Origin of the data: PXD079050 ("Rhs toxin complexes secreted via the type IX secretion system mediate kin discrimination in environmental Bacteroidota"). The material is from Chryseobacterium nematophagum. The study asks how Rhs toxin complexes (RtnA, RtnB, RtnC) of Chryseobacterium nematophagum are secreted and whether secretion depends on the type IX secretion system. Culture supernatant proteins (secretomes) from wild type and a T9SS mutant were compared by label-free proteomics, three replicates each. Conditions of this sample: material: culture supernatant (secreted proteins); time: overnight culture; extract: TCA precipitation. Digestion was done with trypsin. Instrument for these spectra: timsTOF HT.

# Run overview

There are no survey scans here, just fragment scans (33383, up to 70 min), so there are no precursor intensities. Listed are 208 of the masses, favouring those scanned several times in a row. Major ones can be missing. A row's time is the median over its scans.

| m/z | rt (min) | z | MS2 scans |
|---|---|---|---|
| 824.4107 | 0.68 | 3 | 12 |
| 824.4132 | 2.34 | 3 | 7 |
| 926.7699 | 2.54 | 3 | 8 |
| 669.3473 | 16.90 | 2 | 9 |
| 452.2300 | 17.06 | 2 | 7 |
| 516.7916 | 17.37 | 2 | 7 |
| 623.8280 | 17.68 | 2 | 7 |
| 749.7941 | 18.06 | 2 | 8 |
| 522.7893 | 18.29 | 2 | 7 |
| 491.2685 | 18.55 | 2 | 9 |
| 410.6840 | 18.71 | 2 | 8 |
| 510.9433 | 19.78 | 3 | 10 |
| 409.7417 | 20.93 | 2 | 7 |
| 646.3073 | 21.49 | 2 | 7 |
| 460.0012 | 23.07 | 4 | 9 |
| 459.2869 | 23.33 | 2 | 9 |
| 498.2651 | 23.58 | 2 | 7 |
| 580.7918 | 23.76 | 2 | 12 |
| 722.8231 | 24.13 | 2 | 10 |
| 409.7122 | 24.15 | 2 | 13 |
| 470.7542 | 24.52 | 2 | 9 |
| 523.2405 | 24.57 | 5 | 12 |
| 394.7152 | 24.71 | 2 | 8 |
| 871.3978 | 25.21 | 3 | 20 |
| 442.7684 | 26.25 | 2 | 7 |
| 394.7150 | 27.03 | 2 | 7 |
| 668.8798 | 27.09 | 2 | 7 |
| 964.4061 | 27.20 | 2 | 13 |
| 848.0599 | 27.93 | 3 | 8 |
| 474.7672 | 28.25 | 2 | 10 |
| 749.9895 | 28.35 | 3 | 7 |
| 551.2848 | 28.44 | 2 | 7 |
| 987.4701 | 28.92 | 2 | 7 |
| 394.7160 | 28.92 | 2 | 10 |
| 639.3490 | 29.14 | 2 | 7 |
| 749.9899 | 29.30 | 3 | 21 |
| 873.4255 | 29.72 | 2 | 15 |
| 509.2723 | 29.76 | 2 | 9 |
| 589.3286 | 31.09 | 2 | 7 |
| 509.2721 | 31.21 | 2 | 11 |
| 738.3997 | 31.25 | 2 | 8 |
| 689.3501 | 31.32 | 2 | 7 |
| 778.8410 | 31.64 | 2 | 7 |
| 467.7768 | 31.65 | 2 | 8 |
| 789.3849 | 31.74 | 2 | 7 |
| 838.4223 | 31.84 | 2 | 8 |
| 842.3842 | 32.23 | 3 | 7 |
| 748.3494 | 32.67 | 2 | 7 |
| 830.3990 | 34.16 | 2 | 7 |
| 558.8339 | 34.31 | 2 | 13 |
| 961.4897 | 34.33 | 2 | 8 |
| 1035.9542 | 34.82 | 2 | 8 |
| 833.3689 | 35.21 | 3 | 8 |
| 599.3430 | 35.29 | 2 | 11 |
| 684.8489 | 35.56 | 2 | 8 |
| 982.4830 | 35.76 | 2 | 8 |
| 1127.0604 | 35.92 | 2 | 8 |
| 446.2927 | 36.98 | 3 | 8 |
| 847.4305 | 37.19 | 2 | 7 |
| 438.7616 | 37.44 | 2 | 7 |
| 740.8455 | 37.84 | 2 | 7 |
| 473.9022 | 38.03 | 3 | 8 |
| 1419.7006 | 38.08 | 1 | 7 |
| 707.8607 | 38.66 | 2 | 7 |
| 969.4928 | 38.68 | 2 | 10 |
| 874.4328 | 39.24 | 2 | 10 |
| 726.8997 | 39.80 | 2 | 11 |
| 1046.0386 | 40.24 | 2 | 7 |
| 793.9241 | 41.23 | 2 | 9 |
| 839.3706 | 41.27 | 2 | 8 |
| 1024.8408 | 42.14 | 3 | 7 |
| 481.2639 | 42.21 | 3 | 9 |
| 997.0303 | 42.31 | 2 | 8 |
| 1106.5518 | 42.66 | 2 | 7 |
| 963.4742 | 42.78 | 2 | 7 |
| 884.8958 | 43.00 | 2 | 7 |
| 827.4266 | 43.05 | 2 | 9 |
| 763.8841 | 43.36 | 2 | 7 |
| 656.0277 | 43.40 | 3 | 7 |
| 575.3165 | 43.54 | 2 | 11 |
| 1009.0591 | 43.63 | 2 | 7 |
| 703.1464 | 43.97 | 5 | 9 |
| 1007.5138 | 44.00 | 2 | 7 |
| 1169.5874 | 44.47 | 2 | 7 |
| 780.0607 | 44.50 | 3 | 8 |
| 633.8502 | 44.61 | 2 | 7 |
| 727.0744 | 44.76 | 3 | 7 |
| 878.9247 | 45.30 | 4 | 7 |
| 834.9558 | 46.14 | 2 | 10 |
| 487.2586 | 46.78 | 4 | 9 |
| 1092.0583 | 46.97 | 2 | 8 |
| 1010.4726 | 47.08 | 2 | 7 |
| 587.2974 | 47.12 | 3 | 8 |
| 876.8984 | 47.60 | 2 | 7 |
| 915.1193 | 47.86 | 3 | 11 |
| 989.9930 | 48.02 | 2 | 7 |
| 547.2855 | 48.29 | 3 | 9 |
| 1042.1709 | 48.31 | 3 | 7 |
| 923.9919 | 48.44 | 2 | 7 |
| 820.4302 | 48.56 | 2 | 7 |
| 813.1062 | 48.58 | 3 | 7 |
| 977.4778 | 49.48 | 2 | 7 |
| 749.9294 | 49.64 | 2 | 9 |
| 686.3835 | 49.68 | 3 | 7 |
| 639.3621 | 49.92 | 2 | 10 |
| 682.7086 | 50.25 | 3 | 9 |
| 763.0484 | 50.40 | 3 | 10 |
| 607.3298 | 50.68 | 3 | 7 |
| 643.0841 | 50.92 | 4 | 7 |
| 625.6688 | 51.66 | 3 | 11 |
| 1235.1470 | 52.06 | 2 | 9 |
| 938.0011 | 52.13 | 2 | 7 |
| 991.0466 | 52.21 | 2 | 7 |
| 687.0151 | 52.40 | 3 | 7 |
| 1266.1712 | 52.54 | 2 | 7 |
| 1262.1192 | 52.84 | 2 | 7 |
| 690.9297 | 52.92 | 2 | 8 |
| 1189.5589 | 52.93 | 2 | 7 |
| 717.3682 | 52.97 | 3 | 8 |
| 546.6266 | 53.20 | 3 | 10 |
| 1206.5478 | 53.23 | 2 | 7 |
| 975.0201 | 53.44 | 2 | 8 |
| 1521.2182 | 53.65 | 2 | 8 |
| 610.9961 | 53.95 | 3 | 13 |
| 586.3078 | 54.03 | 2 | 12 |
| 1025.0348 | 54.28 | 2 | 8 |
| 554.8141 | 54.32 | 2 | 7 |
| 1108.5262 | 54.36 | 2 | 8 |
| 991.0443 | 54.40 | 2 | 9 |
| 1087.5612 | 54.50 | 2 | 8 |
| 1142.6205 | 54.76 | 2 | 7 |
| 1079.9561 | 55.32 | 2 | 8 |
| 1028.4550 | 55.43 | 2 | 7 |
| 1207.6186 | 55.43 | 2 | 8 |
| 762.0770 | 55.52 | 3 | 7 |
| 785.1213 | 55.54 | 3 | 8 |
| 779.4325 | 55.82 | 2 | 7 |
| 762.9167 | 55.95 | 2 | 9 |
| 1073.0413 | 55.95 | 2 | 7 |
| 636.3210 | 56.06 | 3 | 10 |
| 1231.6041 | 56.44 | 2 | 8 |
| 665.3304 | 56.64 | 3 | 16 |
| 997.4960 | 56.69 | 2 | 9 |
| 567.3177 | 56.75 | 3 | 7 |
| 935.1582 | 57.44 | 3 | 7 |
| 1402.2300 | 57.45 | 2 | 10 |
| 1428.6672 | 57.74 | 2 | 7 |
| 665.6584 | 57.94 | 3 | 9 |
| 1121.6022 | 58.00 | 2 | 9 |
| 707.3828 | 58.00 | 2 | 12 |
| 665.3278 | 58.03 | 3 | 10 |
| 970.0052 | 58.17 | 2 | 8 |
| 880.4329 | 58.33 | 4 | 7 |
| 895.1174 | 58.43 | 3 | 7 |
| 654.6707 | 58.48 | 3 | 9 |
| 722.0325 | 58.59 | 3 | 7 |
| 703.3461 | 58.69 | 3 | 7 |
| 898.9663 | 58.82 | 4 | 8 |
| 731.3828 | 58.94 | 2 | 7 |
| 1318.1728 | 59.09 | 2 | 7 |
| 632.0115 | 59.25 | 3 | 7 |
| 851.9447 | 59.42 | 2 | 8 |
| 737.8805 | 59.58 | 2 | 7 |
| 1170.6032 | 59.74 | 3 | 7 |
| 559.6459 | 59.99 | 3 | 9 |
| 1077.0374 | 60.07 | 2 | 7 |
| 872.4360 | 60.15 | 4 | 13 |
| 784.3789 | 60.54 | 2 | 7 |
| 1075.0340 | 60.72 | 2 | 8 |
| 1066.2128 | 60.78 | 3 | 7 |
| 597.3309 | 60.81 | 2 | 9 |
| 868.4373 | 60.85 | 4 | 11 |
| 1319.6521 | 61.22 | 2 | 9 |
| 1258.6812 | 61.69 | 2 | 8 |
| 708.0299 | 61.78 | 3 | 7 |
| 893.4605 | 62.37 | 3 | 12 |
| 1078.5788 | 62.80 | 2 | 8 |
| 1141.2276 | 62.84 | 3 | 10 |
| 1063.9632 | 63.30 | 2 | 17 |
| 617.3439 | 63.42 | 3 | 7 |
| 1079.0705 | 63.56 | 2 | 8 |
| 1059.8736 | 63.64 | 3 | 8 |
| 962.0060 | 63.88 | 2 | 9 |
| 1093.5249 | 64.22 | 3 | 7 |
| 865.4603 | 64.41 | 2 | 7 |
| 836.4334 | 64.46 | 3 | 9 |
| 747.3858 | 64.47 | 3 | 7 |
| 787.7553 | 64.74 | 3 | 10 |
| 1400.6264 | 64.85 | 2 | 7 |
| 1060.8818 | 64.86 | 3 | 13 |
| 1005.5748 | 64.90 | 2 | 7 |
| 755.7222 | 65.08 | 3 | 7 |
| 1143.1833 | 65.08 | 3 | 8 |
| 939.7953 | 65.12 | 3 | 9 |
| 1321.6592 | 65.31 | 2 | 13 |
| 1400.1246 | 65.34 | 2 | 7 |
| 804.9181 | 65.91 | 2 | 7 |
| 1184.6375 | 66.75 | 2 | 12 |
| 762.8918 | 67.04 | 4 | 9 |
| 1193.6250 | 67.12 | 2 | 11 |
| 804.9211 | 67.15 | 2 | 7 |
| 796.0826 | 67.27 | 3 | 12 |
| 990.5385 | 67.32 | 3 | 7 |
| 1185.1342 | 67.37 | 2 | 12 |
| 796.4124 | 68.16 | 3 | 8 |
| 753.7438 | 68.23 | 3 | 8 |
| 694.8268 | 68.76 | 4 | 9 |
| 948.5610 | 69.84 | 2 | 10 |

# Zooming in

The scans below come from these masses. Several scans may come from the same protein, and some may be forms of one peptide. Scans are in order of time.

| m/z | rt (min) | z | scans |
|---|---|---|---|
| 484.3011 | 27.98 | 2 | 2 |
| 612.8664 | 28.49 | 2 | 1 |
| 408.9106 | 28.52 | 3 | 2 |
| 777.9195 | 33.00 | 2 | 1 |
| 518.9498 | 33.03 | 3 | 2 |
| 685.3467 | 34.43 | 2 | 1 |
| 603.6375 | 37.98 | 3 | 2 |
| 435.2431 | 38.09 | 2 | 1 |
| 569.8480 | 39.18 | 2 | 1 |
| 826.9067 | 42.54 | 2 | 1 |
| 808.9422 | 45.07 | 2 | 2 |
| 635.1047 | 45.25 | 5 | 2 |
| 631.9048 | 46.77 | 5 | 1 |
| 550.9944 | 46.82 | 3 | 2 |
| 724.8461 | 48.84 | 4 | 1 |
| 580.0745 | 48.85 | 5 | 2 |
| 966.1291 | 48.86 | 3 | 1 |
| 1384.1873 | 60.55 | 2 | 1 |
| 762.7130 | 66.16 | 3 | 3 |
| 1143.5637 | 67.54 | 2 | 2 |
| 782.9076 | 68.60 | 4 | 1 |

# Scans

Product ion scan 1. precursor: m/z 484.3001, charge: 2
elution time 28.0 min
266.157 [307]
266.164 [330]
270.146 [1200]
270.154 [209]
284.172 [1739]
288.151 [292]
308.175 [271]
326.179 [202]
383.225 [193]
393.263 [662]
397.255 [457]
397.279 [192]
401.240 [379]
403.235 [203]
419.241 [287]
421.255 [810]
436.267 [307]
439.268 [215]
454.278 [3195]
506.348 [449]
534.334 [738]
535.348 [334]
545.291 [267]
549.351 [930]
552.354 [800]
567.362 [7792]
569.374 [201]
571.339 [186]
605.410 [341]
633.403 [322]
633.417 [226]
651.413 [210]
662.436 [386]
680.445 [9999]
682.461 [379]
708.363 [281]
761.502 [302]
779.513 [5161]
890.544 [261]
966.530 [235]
Possible sequences:
- STVIIGLHK, 0.99
Source protein: beta-N-acetylhexosaminidase (D1632_04390, A0A3M7LEE3)
Assignments: 270.146 is b3-H2O, 284.172 is y2, 383.225 is b4-H2O, 397.255 is y3, 397.279 is int. IIGL, 401.240 is b4, 421.255 is int. IGLH, 436.267 is y4-H2O, 454.278 is y4, 567.362 is y5, 571.339 is b6, 680.445 is y6, 779.513 is y7

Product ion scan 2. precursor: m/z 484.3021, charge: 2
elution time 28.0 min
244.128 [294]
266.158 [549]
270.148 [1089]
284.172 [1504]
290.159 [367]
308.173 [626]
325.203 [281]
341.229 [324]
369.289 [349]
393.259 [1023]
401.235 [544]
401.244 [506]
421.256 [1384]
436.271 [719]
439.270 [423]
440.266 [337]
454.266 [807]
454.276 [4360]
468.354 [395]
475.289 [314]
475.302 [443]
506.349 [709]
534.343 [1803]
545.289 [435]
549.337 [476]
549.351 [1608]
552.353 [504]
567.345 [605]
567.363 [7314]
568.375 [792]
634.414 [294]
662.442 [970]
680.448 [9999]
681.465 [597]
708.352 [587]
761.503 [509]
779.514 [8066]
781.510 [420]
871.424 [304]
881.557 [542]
The same precursor as scan 1 and at about the same time. The peaks in common include scan 1's b4, y2, y4, y5, y6 and y7.
Possible sequences:
- STVIIGLHK, 0.99
Source protein: beta-N-acetylhexosaminidase (D1632_04390, A0A3M7LEE3)
Assignments: 270.148 is b3-H2O, 284.172 is y2, 308.173 is int. GLH, 401.235 is b4, 421.256 is int. IGLH, 454.276 is y4, 567.363 is y5, 680.448 is y6, 779.514 is y7

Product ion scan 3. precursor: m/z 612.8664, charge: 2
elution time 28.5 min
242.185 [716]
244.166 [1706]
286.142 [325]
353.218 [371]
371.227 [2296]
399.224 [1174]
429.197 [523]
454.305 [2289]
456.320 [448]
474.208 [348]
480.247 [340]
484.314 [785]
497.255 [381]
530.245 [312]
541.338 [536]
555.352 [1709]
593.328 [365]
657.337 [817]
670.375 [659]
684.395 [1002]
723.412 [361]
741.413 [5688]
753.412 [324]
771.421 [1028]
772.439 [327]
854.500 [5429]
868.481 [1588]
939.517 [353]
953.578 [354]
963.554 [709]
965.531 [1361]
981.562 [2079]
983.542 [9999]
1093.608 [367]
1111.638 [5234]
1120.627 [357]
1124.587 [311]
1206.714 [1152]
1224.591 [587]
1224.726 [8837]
Possible sequences:
- LKELGETPLPK, 0.99
Source protein: S-adenosylmethionine:tRNA ribosyltransferase-isomerase (queA, A0A3M7LDS9)
Assignments: 242.185 is b2, 244.166 is y2, 353.218 is b3-H2O, 371.227 is b3, 429.197 is int. ELGE, 454.305 is y4, 456.320 is a4, 484.314 is b4, 541.338 is b5, 555.352 is y5, 670.375 is b6, 684.395 is y6, 723.412 is y7-H2O, 741.413 is y7, 753.412 is b7-H2O, 771.421 is b7, 854.500 is y8, 868.481 is b8, 963.554 is b9-H2O, 965.531 is y9-H2O, 981.562 is b9, 983.542 is y9, 1111.638 is y10, 1224.726 is p

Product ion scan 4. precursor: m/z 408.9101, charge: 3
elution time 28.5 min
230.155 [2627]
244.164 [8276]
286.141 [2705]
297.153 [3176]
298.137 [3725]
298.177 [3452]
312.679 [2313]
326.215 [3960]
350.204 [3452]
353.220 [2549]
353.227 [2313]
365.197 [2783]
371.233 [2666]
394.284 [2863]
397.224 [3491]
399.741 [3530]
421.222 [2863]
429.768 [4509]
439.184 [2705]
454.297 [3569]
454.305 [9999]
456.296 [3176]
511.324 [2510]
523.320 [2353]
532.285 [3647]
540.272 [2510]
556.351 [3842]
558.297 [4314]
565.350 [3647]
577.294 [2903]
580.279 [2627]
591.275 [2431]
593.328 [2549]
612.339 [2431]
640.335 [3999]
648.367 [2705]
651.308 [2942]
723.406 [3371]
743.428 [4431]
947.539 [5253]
The same neutral mass as scan 3, in a different charge state and at about the same time. The peaks in common include scan 3's b3, y2 and y4.
Possible sequences:
- LKELGETPLPK, 0.90
Source protein: S-adenosylmethionine:tRNA ribosyltransferase-isomerase (queA, A0A3M7LDS9)
Assignments: 244.164 is y2, 353.220 is b3-H2O, 371.233 is b3, 454.305 is y4, 523.320 is b5-H2O, 723.406 is y7-H2O

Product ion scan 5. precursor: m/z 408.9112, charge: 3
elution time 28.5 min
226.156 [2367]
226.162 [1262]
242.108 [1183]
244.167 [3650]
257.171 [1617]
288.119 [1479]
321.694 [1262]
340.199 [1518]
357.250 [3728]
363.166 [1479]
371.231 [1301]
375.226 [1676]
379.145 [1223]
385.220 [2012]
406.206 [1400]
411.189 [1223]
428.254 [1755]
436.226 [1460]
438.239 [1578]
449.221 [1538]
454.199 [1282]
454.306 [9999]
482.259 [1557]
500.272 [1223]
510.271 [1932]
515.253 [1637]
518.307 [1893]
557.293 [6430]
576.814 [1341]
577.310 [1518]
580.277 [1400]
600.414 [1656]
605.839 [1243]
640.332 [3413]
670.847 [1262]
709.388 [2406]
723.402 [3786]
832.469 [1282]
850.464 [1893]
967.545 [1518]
The same precursor as scan 4 and at about the same time. Recurring here: that scan's b3, y2 and y4.
Possible sequences:
- LKELGETPLPK, 0.90
Source protein: S-adenosylmethionine:tRNA ribosyltransferase-isomerase (queA, A0A3M7LDS9)
Assignments: 226.156 is y2-H2O, 244.167 is y2, 288.119 is int. GET, 357.250 is y3, 371.231 is b3, 428.254 is int. KELG, 454.306 is y4, 723.402 is y7-H2O, 850.464 is b8-H2O

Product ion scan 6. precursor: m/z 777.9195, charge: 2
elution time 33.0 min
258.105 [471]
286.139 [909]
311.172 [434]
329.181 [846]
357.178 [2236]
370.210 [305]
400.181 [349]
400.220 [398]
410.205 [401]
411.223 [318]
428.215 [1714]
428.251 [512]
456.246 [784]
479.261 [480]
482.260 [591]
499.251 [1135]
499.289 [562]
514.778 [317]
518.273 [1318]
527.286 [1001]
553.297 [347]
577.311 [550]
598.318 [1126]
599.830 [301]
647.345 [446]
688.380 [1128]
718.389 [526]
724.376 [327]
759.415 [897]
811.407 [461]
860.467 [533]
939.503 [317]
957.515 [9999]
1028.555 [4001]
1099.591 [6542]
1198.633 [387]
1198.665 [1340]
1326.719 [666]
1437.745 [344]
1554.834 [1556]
Possible sequences:
- VEGAVAAPTAGLHFSK, 0.99
Source protein: S-adenosylmethionine:tRNA ribosyltransferase-isomerase (queA, A0A3M7LDS9)
Assignments: 286.139 is b3, 329.181 is a4, 357.178 is b4, 428.251 is a5, 456.246 is b5, 479.261 is y9²⁺, 499.289 is a6, 514.778 is y10²⁺, 518.273 is y4, 527.286 is b6, 577.311 is int. PTAGLH, 598.318 is b7, 599.830 is y12²⁺, 688.380 is y6, 759.415 is y7, 860.467 is y8, 939.503 is y9-H2O, 957.515 is y9, 1028.555 is y10, 1099.591 is y11, 1198.665 is y12, 1326.719 is y14, 1437.745 is y15-H2O, 1554.834 is p

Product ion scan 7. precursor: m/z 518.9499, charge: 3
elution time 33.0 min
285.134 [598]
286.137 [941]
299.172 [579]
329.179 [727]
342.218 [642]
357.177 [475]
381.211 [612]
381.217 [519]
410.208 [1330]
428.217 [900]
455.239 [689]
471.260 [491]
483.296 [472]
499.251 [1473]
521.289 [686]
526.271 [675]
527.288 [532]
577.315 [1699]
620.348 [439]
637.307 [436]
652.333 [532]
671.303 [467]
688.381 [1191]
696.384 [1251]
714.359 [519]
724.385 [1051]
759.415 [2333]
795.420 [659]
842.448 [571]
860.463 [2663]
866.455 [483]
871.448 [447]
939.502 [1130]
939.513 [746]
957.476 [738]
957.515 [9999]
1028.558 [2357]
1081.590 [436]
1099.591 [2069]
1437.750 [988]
The same neutral mass as scan 6, at another charge and at about the same time. The peaks in common include scan 6's b4, b6, y6, y7, y8, y9, y10 and y11.
Possible sequences:
- VEGAVAAPTAGLHFSK, 0.99
Source protein: S-adenosylmethionine:tRNA ribosyltransferase-isomerase (queA, A0A3M7LDS9)
Assignments: 285.134 is int. HF, 286.137 is b3, 299.172 is int. GAVA, 357.177 is b4, 381.211 is y3, 455.239 is int. GLHF, 527.288 is b6, 652.333 is b14-H2O²⁺, 688.381 is y6, 759.415 is y7, 842.448 is y8-H2O, 860.463 is y8, 939.502 is y9-H2O, 957.515 is y9, 1028.558 is y10, 1081.590 is y11-H2O, 1099.591 is y11, 1437.750 is y15-H2O

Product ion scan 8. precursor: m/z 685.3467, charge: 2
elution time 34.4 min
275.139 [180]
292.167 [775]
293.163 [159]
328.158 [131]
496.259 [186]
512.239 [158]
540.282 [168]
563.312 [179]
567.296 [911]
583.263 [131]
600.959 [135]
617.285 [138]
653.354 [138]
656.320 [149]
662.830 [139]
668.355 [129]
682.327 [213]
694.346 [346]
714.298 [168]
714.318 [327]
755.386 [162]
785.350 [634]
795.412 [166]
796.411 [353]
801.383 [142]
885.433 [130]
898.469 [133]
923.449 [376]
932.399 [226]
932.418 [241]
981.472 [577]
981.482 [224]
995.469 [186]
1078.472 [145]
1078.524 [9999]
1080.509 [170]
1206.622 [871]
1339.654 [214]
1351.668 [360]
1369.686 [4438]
Possible sequences:
- YKPGELDAMAFK, 0.99
Source protein: beta-N-acetylhexosaminidase (D1632_04390, A0A3M7LEE3)
Assignments: 275.139 is b2-NH3, 292.167 is b2, 496.259 is y4, 512.239 is int. PGELD, 567.296 is y5, 682.327 is y6, 795.412 is y7, 981.472 is y9, 1078.524 is y10, 1206.622 is y11, 1369.686 is p

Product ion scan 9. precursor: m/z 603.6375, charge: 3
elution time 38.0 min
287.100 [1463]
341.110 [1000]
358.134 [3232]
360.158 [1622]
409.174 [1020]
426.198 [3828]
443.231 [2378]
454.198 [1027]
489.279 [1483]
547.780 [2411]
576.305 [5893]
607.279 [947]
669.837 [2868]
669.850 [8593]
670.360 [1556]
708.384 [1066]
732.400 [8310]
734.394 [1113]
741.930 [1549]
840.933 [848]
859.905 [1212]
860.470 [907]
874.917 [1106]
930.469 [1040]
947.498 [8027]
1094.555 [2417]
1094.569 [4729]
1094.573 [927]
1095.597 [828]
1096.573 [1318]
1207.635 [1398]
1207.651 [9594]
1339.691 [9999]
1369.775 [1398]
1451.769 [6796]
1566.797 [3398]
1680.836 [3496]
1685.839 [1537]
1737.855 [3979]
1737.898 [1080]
Possible sequences:
- AGNDIMLFSQGVSEGKR, 0.99
Source protein: beta-N-acetylhexosaminidase (D1632_04390, A0A3M7LEE3)
Assignments: 287.100 is int. GND, 341.110 is b4-NH3, 358.134 is b4, 360.158 is int. DIM, 454.198 is b5-NH3, 489.279 is y4, 547.780 is y10²⁺, 576.305 is y5, 669.850 is y12²⁺, 732.400 is y7, 840.933 is y15²⁺, 860.470 is y8, 930.469 is y9-NH3, 947.498 is y9, 1094.555 is y10, 1207.651 is y11, 1451.769 is y13, 1566.797 is y14, 1680.836 is y15, 1737.855 is y16

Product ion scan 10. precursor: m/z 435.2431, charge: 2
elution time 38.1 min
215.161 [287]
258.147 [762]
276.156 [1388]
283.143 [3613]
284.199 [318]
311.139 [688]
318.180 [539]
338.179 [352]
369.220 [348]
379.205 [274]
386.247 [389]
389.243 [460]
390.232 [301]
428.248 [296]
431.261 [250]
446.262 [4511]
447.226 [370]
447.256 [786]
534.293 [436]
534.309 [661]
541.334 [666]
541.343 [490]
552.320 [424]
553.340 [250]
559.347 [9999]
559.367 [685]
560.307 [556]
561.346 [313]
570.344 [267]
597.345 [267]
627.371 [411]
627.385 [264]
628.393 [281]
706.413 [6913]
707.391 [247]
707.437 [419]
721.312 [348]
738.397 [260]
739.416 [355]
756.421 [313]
Possible sequences:
- YFLGLEK, 0.99
Source protein: beta-N-acetylhexosaminidase (D1632_04390, A0A3M7LEE3)
Assignments: 258.147 is y2-H2O, 276.156 is y2, 283.143 is a2, 284.199 is int. LGL, 311.139 is b2, 318.180 is int. FLG, 389.243 is y3, 428.248 is y4-H2O, 446.262 is y4, 541.334 is y5-H2O, 559.347 is y5, 706.413 is y6

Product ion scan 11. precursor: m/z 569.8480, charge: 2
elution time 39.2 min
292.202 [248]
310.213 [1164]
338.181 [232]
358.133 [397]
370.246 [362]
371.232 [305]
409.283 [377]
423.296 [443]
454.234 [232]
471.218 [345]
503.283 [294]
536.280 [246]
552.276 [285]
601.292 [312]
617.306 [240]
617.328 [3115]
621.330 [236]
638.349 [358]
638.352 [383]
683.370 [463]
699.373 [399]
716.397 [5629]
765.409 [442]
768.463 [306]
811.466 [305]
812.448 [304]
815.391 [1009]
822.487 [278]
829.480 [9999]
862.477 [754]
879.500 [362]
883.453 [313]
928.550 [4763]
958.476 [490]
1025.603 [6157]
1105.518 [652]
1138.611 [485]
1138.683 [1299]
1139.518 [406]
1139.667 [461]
Possible sequences:
- LPVLVNDQLK, 0.99
Source protein: beta-N-acetylhexosaminidase (D1632_04390, A0A3M7LEE3)
Assignments: 292.202 is b3-H2O, 310.213 is b3, 370.246 is y3-H2O, 371.232 is y3-NH3, 409.283 is int. PVLV, 423.296 is b4, 471.218 is int. NDQL, 503.283 is y4, 617.328 is y5, 638.352 is int. PVLVND, 699.373 is y6-NH3, 716.397 is y6, 811.466 is y7-H2O, 812.448 is y7-NH3, 829.480 is y7, 862.477 is b8-NH3, 879.500 is b8, 928.550 is y8, 1025.603 is y9, 1138.683 is p

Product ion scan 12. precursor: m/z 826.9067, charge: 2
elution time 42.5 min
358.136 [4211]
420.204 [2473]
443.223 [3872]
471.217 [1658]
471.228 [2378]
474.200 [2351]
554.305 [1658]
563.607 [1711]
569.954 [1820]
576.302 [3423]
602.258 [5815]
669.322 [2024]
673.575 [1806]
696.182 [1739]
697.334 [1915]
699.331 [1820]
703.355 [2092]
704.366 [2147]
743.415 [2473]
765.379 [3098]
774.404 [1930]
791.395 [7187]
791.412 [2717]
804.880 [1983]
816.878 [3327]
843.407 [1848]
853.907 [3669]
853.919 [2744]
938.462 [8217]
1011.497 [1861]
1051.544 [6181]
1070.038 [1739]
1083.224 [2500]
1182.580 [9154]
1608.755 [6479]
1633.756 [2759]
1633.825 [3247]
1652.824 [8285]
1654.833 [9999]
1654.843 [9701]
Compared with scan 9, the neutral mass is about 156.09 Da lighter. Recurring here: scan 9's b4. Moved by the same mass: that scan's y5 to 420.204 (y4 here), y7 to 576.302 (y6 here), y8 to 704.366 (y7 here), y9 to 791.395 (y8 here), y10 to 938.462 (y9 here).
Possible sequences:
- AGNDIMLFSQGVSEGK, 0.99
Source protein: beta-N-acetylhexosaminidase (D1632_04390, A0A3M7LEE3)
Assignments: 358.136 is b4, 420.204 is y4, 443.223 is a5, 471.217 is b5, 474.200 is int. NDIM, 576.302 is y6, 602.258 is b6, 697.334 is b7-H2O, 704.366 is y7, 791.395 is y8, 938.462 is y9, 1051.544 is y10, 1182.580 is y11

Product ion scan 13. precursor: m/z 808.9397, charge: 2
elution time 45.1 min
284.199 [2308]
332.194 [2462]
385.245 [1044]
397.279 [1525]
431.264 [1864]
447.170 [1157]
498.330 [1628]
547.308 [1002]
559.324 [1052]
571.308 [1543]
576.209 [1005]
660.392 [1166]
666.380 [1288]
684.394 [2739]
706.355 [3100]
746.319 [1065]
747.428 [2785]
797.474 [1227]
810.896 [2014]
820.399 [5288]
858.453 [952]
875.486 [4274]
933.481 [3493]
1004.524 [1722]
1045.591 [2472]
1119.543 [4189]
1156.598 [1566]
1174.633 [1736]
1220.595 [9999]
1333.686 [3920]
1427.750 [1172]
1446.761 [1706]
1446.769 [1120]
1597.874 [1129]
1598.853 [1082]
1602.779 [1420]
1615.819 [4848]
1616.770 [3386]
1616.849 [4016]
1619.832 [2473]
Possible sequences:
- GLIITDALNM[+15.9949]GAVANK, 0.99
Source protein: beta-N-acetylhexosaminidase (D1632_04390, A0A3M7LEE3)
Assignments: 284.199 is b3, 332.194 is y3, 397.279 is b4, 431.264 is y4, 498.330 is b5, 559.324 is y6, 666.380 is b7-H2O, 684.394 is b7, 706.355 is y7, 797.474 is b8, 820.399 is y8, 933.481 is y9, 1004.524 is y10, 1119.543 is y11, 1156.598 is y12-CH4SO, 1220.595 is y12, 1333.686 is y13, 1446.761 is y14

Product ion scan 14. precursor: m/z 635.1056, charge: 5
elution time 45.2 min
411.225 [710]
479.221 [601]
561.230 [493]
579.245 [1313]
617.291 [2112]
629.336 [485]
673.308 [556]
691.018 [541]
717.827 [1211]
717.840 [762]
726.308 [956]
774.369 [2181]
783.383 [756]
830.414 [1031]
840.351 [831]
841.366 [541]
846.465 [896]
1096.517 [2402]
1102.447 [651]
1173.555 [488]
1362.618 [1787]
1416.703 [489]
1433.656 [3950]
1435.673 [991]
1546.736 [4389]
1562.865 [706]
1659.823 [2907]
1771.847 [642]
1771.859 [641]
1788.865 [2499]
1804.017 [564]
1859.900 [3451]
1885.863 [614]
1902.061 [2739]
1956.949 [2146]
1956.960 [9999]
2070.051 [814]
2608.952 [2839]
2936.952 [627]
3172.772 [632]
Possible sequences:
- M[+15.9949]KTSDFNFDLPAELLAEHPSEHRDEAR, 0.99
Source protein: S-adenosylmethionine:tRNA ribosyltransferase-isomerase (queA, A0A3M7LDS9)
Assignments: 411.225 is int. LPAE, 561.230 is b5-H2O, 579.245 is b5, 617.291 is y10²⁺, 726.308 is b6, 783.383 is y6, 830.414 is y14²⁺, 840.351 is b7, 1096.517 is y9, 1102.447 is b9, 1362.618 is y11, 1433.656 is y12, 1546.736 is y13, 1659.823 is y14, 1771.847 is y15-NH3, 1788.865 is y15, 1859.900 is y16, 1956.949 is y17, 2070.051 is y18

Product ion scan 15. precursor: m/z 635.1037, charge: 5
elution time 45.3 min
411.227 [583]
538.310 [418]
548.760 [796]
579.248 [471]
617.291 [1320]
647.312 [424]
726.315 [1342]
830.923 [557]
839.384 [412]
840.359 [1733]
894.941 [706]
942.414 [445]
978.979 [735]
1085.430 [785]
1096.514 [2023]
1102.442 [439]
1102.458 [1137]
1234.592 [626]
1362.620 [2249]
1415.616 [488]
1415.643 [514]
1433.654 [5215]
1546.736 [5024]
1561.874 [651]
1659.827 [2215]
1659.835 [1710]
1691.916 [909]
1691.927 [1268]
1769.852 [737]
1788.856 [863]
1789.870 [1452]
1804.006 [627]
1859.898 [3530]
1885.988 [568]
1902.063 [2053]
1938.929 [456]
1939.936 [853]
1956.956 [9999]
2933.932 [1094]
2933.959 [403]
The same precursor as scan 14 and at about the same time. Shared peaks include that scan's y10²⁺, y11, y12, y13, y14, y15, y16 and y17.
Possible sequences:
- M[+15.9949]KTSDFNFDLPAELLAEHPSEHRDEAR, 0.99
Source protein: S-adenosylmethionine:tRNA ribosyltransferase-isomerase (queA, A0A3M7LDS9)
Assignments: 411.227 is int. LPAE, 548.760 is y9²⁺, 579.248 is b5, 617.291 is y10²⁺, 726.315 is b6, 840.359 is b7, 894.941 is y15²⁺, 978.979 is y17²⁺, 1085.430 is b9-NH3, 1096.514 is y9, 1102.458 is b9, 1362.620 is y11, 1415.643 is y12-H2O, 1433.654 is y12, 1546.736 is y13, 1659.827 is y14, 1788.856 is y15, 1789.870 is y15+i, 1859.898 is y16, 1938.929 is b17, 1939.936 is y17-NH3, 1956.956 is y17

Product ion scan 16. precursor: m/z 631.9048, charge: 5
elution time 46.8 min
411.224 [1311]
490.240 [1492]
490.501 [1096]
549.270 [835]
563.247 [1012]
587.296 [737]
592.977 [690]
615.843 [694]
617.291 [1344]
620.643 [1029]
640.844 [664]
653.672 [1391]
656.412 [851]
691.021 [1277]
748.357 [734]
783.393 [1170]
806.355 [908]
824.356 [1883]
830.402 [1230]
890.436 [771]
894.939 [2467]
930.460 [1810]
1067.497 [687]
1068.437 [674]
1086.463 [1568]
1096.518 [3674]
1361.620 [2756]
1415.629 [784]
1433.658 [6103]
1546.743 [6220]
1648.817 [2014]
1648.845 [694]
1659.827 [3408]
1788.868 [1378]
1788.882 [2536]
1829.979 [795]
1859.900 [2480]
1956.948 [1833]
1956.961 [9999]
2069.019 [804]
Relative to scan 15, the neutral mass is about 15.99 Da lighter. Shared peaks include that scan's y10²⁺, y12, y13, y14, y15, y15²⁺, y16 and y17. Moved by the same mass: scan 15's b5 to 563.247, b7 to 824.356, b9 to 1086.463.
Possible sequences:
- MKTSDFNFDLPAELLAEHPSEHRDEAR, 0.90
Source protein: S-adenosylmethionine:tRNA ribosyltransferase-isomerase (queA, A0A3M7LDS9)
Assignments: 411.224 is int. LPAE, 563.247 is b5, 617.291 is y10²⁺, 620.643 is y16³⁺, 783.393 is y6, 806.355 is b7-H2O, 824.356 is b7, 894.939 is y15²⁺, 930.460 is y16²⁺, 1068.437 is b9-H2O, 1086.463 is b9, 1096.518 is y9, 1415.629 is y12-H2O, 1433.658 is y12, 1546.743 is y13, 1659.827 is y14, 1788.868 is y15, 1859.900 is y16, 1956.948 is y17

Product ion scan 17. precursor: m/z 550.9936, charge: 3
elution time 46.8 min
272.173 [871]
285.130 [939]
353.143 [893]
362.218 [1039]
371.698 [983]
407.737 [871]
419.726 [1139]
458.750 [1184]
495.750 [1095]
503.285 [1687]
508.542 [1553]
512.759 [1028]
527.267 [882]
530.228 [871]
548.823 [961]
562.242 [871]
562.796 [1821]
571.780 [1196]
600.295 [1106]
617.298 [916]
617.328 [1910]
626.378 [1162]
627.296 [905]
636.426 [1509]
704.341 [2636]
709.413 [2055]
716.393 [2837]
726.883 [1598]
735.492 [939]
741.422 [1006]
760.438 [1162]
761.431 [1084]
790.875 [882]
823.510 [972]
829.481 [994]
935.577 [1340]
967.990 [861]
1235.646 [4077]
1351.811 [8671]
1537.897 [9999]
Relative to scan 11, the neutral mass is about 512.28 Da heavier. Recurring here: that scan's y4, y5, y6 and y7. Shifted by that mass: scan 11's b4 to 935.577 (b8 here), y9 to 1537.897 (y13 here).
Possible sequences:
- IWGRLPVLVNDQLK, 0.99
Source protein: beta-N-acetylhexosaminidase (D1632_04390, A0A3M7LEE3)
Assignments: 272.173 is a2, 362.218 is b6²⁺, 503.285 is y4, 600.295 is y5-NH3, 617.328 is y5, 626.378 is b5, 716.393 is y6, 760.438 is y13-H2O²⁺, 829.481 is y7, 935.577 is b8, 1351.811 is y12, 1537.897 is y13

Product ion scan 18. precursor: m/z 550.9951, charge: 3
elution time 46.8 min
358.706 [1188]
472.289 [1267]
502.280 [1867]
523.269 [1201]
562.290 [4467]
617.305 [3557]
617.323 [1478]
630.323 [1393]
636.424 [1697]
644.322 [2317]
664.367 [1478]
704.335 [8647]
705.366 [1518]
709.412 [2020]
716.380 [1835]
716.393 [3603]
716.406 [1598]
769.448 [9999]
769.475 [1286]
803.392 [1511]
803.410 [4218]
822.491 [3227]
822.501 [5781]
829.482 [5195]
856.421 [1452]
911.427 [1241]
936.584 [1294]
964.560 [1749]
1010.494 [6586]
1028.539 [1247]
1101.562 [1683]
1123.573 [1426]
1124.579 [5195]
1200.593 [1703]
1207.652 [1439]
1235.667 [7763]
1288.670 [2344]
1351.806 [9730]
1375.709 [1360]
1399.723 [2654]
The same precursor as scan 17 and at about the same time. Recurring here: scan 17's y5, y6, y7 and y12.
Possible sequences:
- IWGRLPVLVNDQLK, 0.90
Source protein: beta-N-acetylhexosaminidase (D1632_04390, A0A3M7LEE3)
Assignments: 358.706 is y6²⁺, 617.323 is y5, 716.393 is y6, 769.448 is y13²⁺, 822.501 is b7, 829.482 is y7, 1351.806 is y12

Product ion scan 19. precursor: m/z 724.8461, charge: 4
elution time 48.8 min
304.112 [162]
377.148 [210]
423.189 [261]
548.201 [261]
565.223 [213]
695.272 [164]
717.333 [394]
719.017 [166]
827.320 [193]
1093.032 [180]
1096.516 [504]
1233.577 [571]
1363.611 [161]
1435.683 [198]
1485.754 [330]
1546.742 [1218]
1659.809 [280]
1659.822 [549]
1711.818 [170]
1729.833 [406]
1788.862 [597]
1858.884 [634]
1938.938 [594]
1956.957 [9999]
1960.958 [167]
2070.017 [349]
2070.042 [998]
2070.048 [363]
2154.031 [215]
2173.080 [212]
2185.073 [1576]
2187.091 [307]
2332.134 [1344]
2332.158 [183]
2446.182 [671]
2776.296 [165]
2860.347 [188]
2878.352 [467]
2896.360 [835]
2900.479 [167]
Compared with scan 16, the neutral mass is about 259.13 Da lighter. Shared peaks include that scan's y9, y13, y14, y15 and y17. Shifted by that mass: that scan's b5 to 304.112 (b3 here), b7 to 565.223 (b5 here), b9 to 827.320 (b7 here).
Possible sequences:
- TSDFNFDLPAELLAEHPSEHRDEAR, 0.99
Source protein: S-adenosylmethionine:tRNA ribosyltransferase-isomerase (queA, A0A3M7LDS9)
Assignments: 304.112 is b3, 377.148 is int. DFN, 548.201 is b5-NH3, 565.223 is b5, 695.272 is b6-NH3, 717.333 is y12²⁺, 827.320 is b7, 1093.032 is y19²⁺, 1096.516 is y9, 1233.577 is y10, 1546.742 is y13, 1659.822 is y14, 1788.862 is y15, 1938.938 is y17-H2O, 1956.957 is y17, 2070.042 is y18, 2185.073 is y19, 2332.134 is y20, 2446.182 is y21, 2896.360 is p

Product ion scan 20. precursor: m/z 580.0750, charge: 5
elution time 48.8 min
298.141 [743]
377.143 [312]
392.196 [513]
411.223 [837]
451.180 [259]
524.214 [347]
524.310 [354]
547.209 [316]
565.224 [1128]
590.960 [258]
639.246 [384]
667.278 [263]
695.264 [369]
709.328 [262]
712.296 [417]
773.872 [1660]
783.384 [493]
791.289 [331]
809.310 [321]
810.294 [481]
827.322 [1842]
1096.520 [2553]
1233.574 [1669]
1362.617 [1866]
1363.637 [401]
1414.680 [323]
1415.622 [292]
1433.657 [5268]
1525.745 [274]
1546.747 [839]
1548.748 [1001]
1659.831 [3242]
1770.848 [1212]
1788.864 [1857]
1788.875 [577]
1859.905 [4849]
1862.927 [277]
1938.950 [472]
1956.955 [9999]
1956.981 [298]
The same neutral mass as scan 19, at another charge and at about the same time. Shared peaks include scan 19's b5, b7, y9, y10, y13, y14, y15 and y17.
Possible sequences:
- TSDFNFDLPAELLAEHPSEHRDEAR, 0.99
Source protein: S-adenosylmethionine:tRNA ribosyltransferase-isomerase (queA, A0A3M7LDS9)
Assignments: 298.141 is int. PAE, 377.143 is int. DFN, 392.196 is y6²⁺, 411.223 is int. LPAE, 451.180 is b4, 524.214 is int. DFNF, 524.310 is int. PAELL, 547.209 is b5-H2O, 565.224 is b5, 695.264 is b6-NH3, 712.296 is b6, 773.872 is y13²⁺, 783.384 is y6, 809.310 is b7-H2O, 810.294 is b7-NH3, 827.322 is b7, 1096.520 is y9, 1233.574 is y10, 1362.617 is y11, 1433.657 is y12, 1546.747 is y13, 1659.831 is y14, 1770.848 is y15-H2O, 1788.864 is y15, 1859.905 is y16, 1938.950 is y17-H2O, 1956.955 is y17

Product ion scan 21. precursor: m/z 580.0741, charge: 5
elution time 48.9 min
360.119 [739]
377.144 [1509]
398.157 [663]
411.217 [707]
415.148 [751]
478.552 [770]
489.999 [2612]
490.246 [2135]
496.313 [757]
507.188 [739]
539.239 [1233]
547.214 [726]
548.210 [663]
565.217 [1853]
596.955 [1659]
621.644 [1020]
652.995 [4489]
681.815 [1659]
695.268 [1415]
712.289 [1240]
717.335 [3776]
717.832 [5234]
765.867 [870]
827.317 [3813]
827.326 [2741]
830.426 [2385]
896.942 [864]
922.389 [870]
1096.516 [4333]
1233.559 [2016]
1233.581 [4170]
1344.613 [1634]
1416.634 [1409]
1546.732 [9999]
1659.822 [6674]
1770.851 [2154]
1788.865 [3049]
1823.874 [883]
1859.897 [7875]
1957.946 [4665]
Same precursor as scan 20 and at about the same time. Recurring here: that scan's b6, b7, y9, y10, y13, y14, y15 and y16.
Possible sequences:
- TSDFNFDLPAELLAEHPSEHRDEAR, 0.99
Source protein: S-adenosylmethionine:tRNA ribosyltransferase-isomerase (queA, A0A3M7LDS9)
Assignments: 377.144 is int. DFN, 478.552 is y12³⁺, 547.214 is b5-H2O, 565.217 is b5, 596.955 is y15³⁺, 652.995 is y17³⁺, 681.815 is y11²⁺, 695.268 is b6-NH3, 712.289 is b6, 717.335 is y12²⁺, 717.832 is y12²⁺+i, 827.317 is b7, 830.426 is y14²⁺, 922.389 is b8-H2O, 1096.516 is y9, 1233.581 is y10, 1344.613 is y11-H2O, 1416.634 is y12-NH3, 1546.732 is y13, 1659.822 is y14, 1770.851 is y15-H2O, 1788.865 is y15, 1859.897 is y16

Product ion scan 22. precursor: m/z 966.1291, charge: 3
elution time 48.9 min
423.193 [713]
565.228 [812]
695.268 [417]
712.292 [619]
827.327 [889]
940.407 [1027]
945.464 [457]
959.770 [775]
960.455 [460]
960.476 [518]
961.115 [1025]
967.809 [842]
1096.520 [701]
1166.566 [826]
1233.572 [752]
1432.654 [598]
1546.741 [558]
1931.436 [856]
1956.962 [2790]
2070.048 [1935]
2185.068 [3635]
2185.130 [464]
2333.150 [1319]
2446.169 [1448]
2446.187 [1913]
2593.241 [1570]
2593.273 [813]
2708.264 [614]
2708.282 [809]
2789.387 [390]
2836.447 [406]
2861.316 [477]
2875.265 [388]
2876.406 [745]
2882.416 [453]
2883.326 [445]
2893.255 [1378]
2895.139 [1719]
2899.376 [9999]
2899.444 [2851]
Same neutral mass as scan 19, in a different charge state and at about the same time. Recurring here: that scan's b7, y9, y10, y13, y17, y18, y19 and y21.
Possible sequences:
- TSDFNFDLPAELLAEHPSEHRDEAR, 0.90
Source protein: S-adenosylmethionine:tRNA ribosyltransferase-isomerase (queA, A0A3M7LDS9)
Assignments: 565.228 is b5, 695.268 is b6-NH3, 712.292 is b6, 827.327 is b7, 940.407 is b8, 960.455 is p-NH3³⁺, 1096.520 is y9, 1166.566 is y20²⁺, 1233.572 is y10, 1546.741 is y13, 1956.962 is y17, 2070.048 is y18, 2185.068 is y19, 2446.169 is y21, 2593.241 is y22, 2708.264 is y23

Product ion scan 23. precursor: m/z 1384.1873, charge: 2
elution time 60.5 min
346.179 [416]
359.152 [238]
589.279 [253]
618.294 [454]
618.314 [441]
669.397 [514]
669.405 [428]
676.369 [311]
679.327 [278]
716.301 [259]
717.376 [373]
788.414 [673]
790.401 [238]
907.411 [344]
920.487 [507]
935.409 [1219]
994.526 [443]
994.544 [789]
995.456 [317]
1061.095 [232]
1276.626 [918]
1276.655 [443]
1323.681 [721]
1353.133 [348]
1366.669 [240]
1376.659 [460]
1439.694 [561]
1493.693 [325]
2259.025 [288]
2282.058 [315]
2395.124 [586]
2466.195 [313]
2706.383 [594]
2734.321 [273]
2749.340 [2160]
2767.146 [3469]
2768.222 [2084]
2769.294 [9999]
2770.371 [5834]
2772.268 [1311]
Possible sequences:
- MGINWDFAPVVDVNTNPNNPIIGNR, 0.90
Source protein: beta-N-acetylhexosaminidase (D1632_04390, A0A3M7LEE3)
Assignments: 669.405 is y6, 907.411 is a8, 935.409 is b8, 994.544 is y9, 1323.681 is y12

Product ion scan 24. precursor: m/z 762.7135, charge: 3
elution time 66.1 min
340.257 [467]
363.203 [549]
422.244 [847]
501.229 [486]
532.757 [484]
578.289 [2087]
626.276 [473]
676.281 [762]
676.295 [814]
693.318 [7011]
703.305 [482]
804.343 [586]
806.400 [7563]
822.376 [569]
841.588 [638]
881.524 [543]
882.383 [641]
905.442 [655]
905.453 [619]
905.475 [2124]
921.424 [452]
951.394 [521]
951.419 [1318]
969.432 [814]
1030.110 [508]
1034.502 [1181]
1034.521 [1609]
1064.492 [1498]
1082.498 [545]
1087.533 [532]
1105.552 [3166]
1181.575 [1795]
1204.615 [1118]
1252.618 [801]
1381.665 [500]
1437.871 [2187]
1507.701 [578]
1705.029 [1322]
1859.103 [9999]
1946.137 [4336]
Possible sequences:
- LFFTEDESLVAEVIDNTTSR, 0.99
Source protein: S-adenosylmethionine:tRNA ribosyltransferase-isomerase (queA, A0A3M7LDS9)
Assignments: 363.203 is y3, 578.289 is y5, 676.295 is y6-NH3, 693.318 is y6, 806.400 is y7, 882.383 is b7, 905.475 is y8, 951.419 is b8-H2O, 969.432 is b8, 1034.521 is y9, 1064.492 is b9-H2O, 1082.498 is b9, 1087.533 is y10-H2O, 1105.552 is y10, 1181.575 is b10, 1204.615 is y11, 1252.618 is b11, 1381.665 is b12

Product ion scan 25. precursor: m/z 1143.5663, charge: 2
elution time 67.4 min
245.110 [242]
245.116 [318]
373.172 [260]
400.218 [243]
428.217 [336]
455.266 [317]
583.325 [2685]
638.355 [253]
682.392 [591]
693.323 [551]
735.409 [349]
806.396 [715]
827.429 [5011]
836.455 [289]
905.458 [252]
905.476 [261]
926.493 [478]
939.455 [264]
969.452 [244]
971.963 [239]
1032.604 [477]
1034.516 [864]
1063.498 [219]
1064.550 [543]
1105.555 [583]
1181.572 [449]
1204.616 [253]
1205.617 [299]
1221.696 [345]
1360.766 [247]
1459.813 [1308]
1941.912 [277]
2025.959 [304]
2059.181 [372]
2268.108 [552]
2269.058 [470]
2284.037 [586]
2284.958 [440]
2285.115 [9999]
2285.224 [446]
Same neutral mass as scan 24, in a different charge state. The peaks in common include scan 24's b10, y6, y7, y8, y9, y10 and y11.
Possible sequences:
- LFFTEDESLVAEVIDNTTSR, 0.90
Source protein: S-adenosylmethionine:tRNA ribosyltransferase-isomerase (queA, A0A3M7LDS9)
Assignments: 693.323 is y6, 806.396 is y7, 905.476 is y8, 1034.516 is y9, 1105.555 is y10, 1181.572 is b10, 1204.616 is y11, 1205.617 is y11+i, 2025.959 is y18

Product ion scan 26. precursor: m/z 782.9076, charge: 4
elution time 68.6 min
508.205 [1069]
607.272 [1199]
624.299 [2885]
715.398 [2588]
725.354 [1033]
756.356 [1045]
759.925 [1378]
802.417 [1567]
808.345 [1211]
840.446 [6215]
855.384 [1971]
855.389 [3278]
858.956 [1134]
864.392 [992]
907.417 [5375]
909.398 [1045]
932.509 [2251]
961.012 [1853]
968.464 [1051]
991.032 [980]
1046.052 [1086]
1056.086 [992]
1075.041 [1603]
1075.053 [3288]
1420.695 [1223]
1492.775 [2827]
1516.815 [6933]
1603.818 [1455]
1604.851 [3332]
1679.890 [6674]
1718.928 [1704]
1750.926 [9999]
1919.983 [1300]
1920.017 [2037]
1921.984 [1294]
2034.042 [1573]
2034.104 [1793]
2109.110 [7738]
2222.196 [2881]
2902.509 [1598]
Possible sequences:
- SFGSEVSNVISSALAYSNGLQDHHILAAIK, 0.90
Source protein: beta-N-acetylhexosaminidase (D1632_04390, A0A3M7LEE3)
Assignments: 508.205 is b5, 607.272 is b6, 715.398 is y13²⁺, 808.345 is b8, 840.446 is y15²⁺, 907.417 is b9, 932.509 is y17²⁺, 1046.052 is y20-H2O²⁺, 1516.815 is y14, 1679.890 is y15, 1750.926 is y16, 2109.110 is y20, 2222.196 is y21

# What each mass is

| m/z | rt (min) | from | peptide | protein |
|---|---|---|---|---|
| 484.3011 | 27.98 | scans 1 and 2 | STVIIGLHK | beta-N-acetylhexosaminidase (A0A3M7LEE3) |
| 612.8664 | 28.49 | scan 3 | LKELGETPLPK | queA |
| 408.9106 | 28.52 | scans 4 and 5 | LKELGETPLPK | queA |
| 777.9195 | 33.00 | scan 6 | VEGAVAAPTAGLHFSK | queA |
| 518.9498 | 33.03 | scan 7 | VEGAVAAPTAGLHFSK | queA |
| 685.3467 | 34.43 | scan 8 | YKPGELDAMAFK | beta-N-acetylhexosaminidase (A0A3M7LEE3) |
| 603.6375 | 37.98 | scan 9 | AGNDIMLFSQGVSEGKR | beta-N-acetylhexosaminidase (A0A3M7LEE3) |
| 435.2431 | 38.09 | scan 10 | YFLGLEK | beta-N-acetylhexosaminidase (A0A3M7LEE3) |
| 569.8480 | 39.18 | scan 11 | LPVLVNDQLK | beta-N-acetylhexosaminidase (A0A3M7LEE3) |
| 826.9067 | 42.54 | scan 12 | AGNDIMLFSQGVSEGK | beta-N-acetylhexosaminidase (A0A3M7LEE3) |
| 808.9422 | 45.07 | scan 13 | GLIITDALNM[+15.9949]GAVANK | beta-N-acetylhexosaminidase (A0A3M7LEE3) |
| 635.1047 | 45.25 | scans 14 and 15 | M[+15.9949]KTSDFNFDLPAELLAEHPSEHRDEAR | queA |
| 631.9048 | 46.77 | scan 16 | MKTSDFNFDLPAELLAEHPSEHRDEAR | queA |
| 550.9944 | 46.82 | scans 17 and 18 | IWGRLPVLVNDQLK | beta-N-acetylhexosaminidase (A0A3M7LEE3) |
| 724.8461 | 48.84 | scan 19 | TSDFNFDLPAELLAEHPSEHRDEAR | queA |
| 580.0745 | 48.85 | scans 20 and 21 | TSDFNFDLPAELLAEHPSEHRDEAR | queA |
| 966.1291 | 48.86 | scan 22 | TSDFNFDLPAELLAEHPSEHRDEAR | queA |
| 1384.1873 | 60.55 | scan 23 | MGINWDFAPVVDVNTNPNNPIIGNR | beta-N-acetylhexosaminidase (A0A3M7LEE3) |
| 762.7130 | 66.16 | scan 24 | LFFTEDESLVAEVIDNTTSR | queA |
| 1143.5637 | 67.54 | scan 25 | LFFTEDESLVAEVIDNTTSR | queA |
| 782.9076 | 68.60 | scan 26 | SFGSEVSNVISSALAYSNGLQDHHILAAIK | beta-N-acetylhexosaminidase (A0A3M7LEE3) |

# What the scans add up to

- Scans 1, 2, 8, 9, 10, 11, 12, 13, 17, 18, 23 and 26: 10 peptides of beta-N-acetylhexosaminidase (D1632_04390, A0A3M7LEE3). These scans cover residues 159-213, 295-339, 367-373, 456-464 and 538-551 of its 578 residues.
- Scans 3, 4, 5, 6, 7, 14, 15, 16, 19, 20, 21, 22, 24 and 25: 5 peptides of S-adenosylmethionine:tRNA ribosyltransferase-isomerase (queA, A0A3M7LDS9). These scans cover residues 1-27, 110-129, 148-158 and 179-194 of its 349 residues.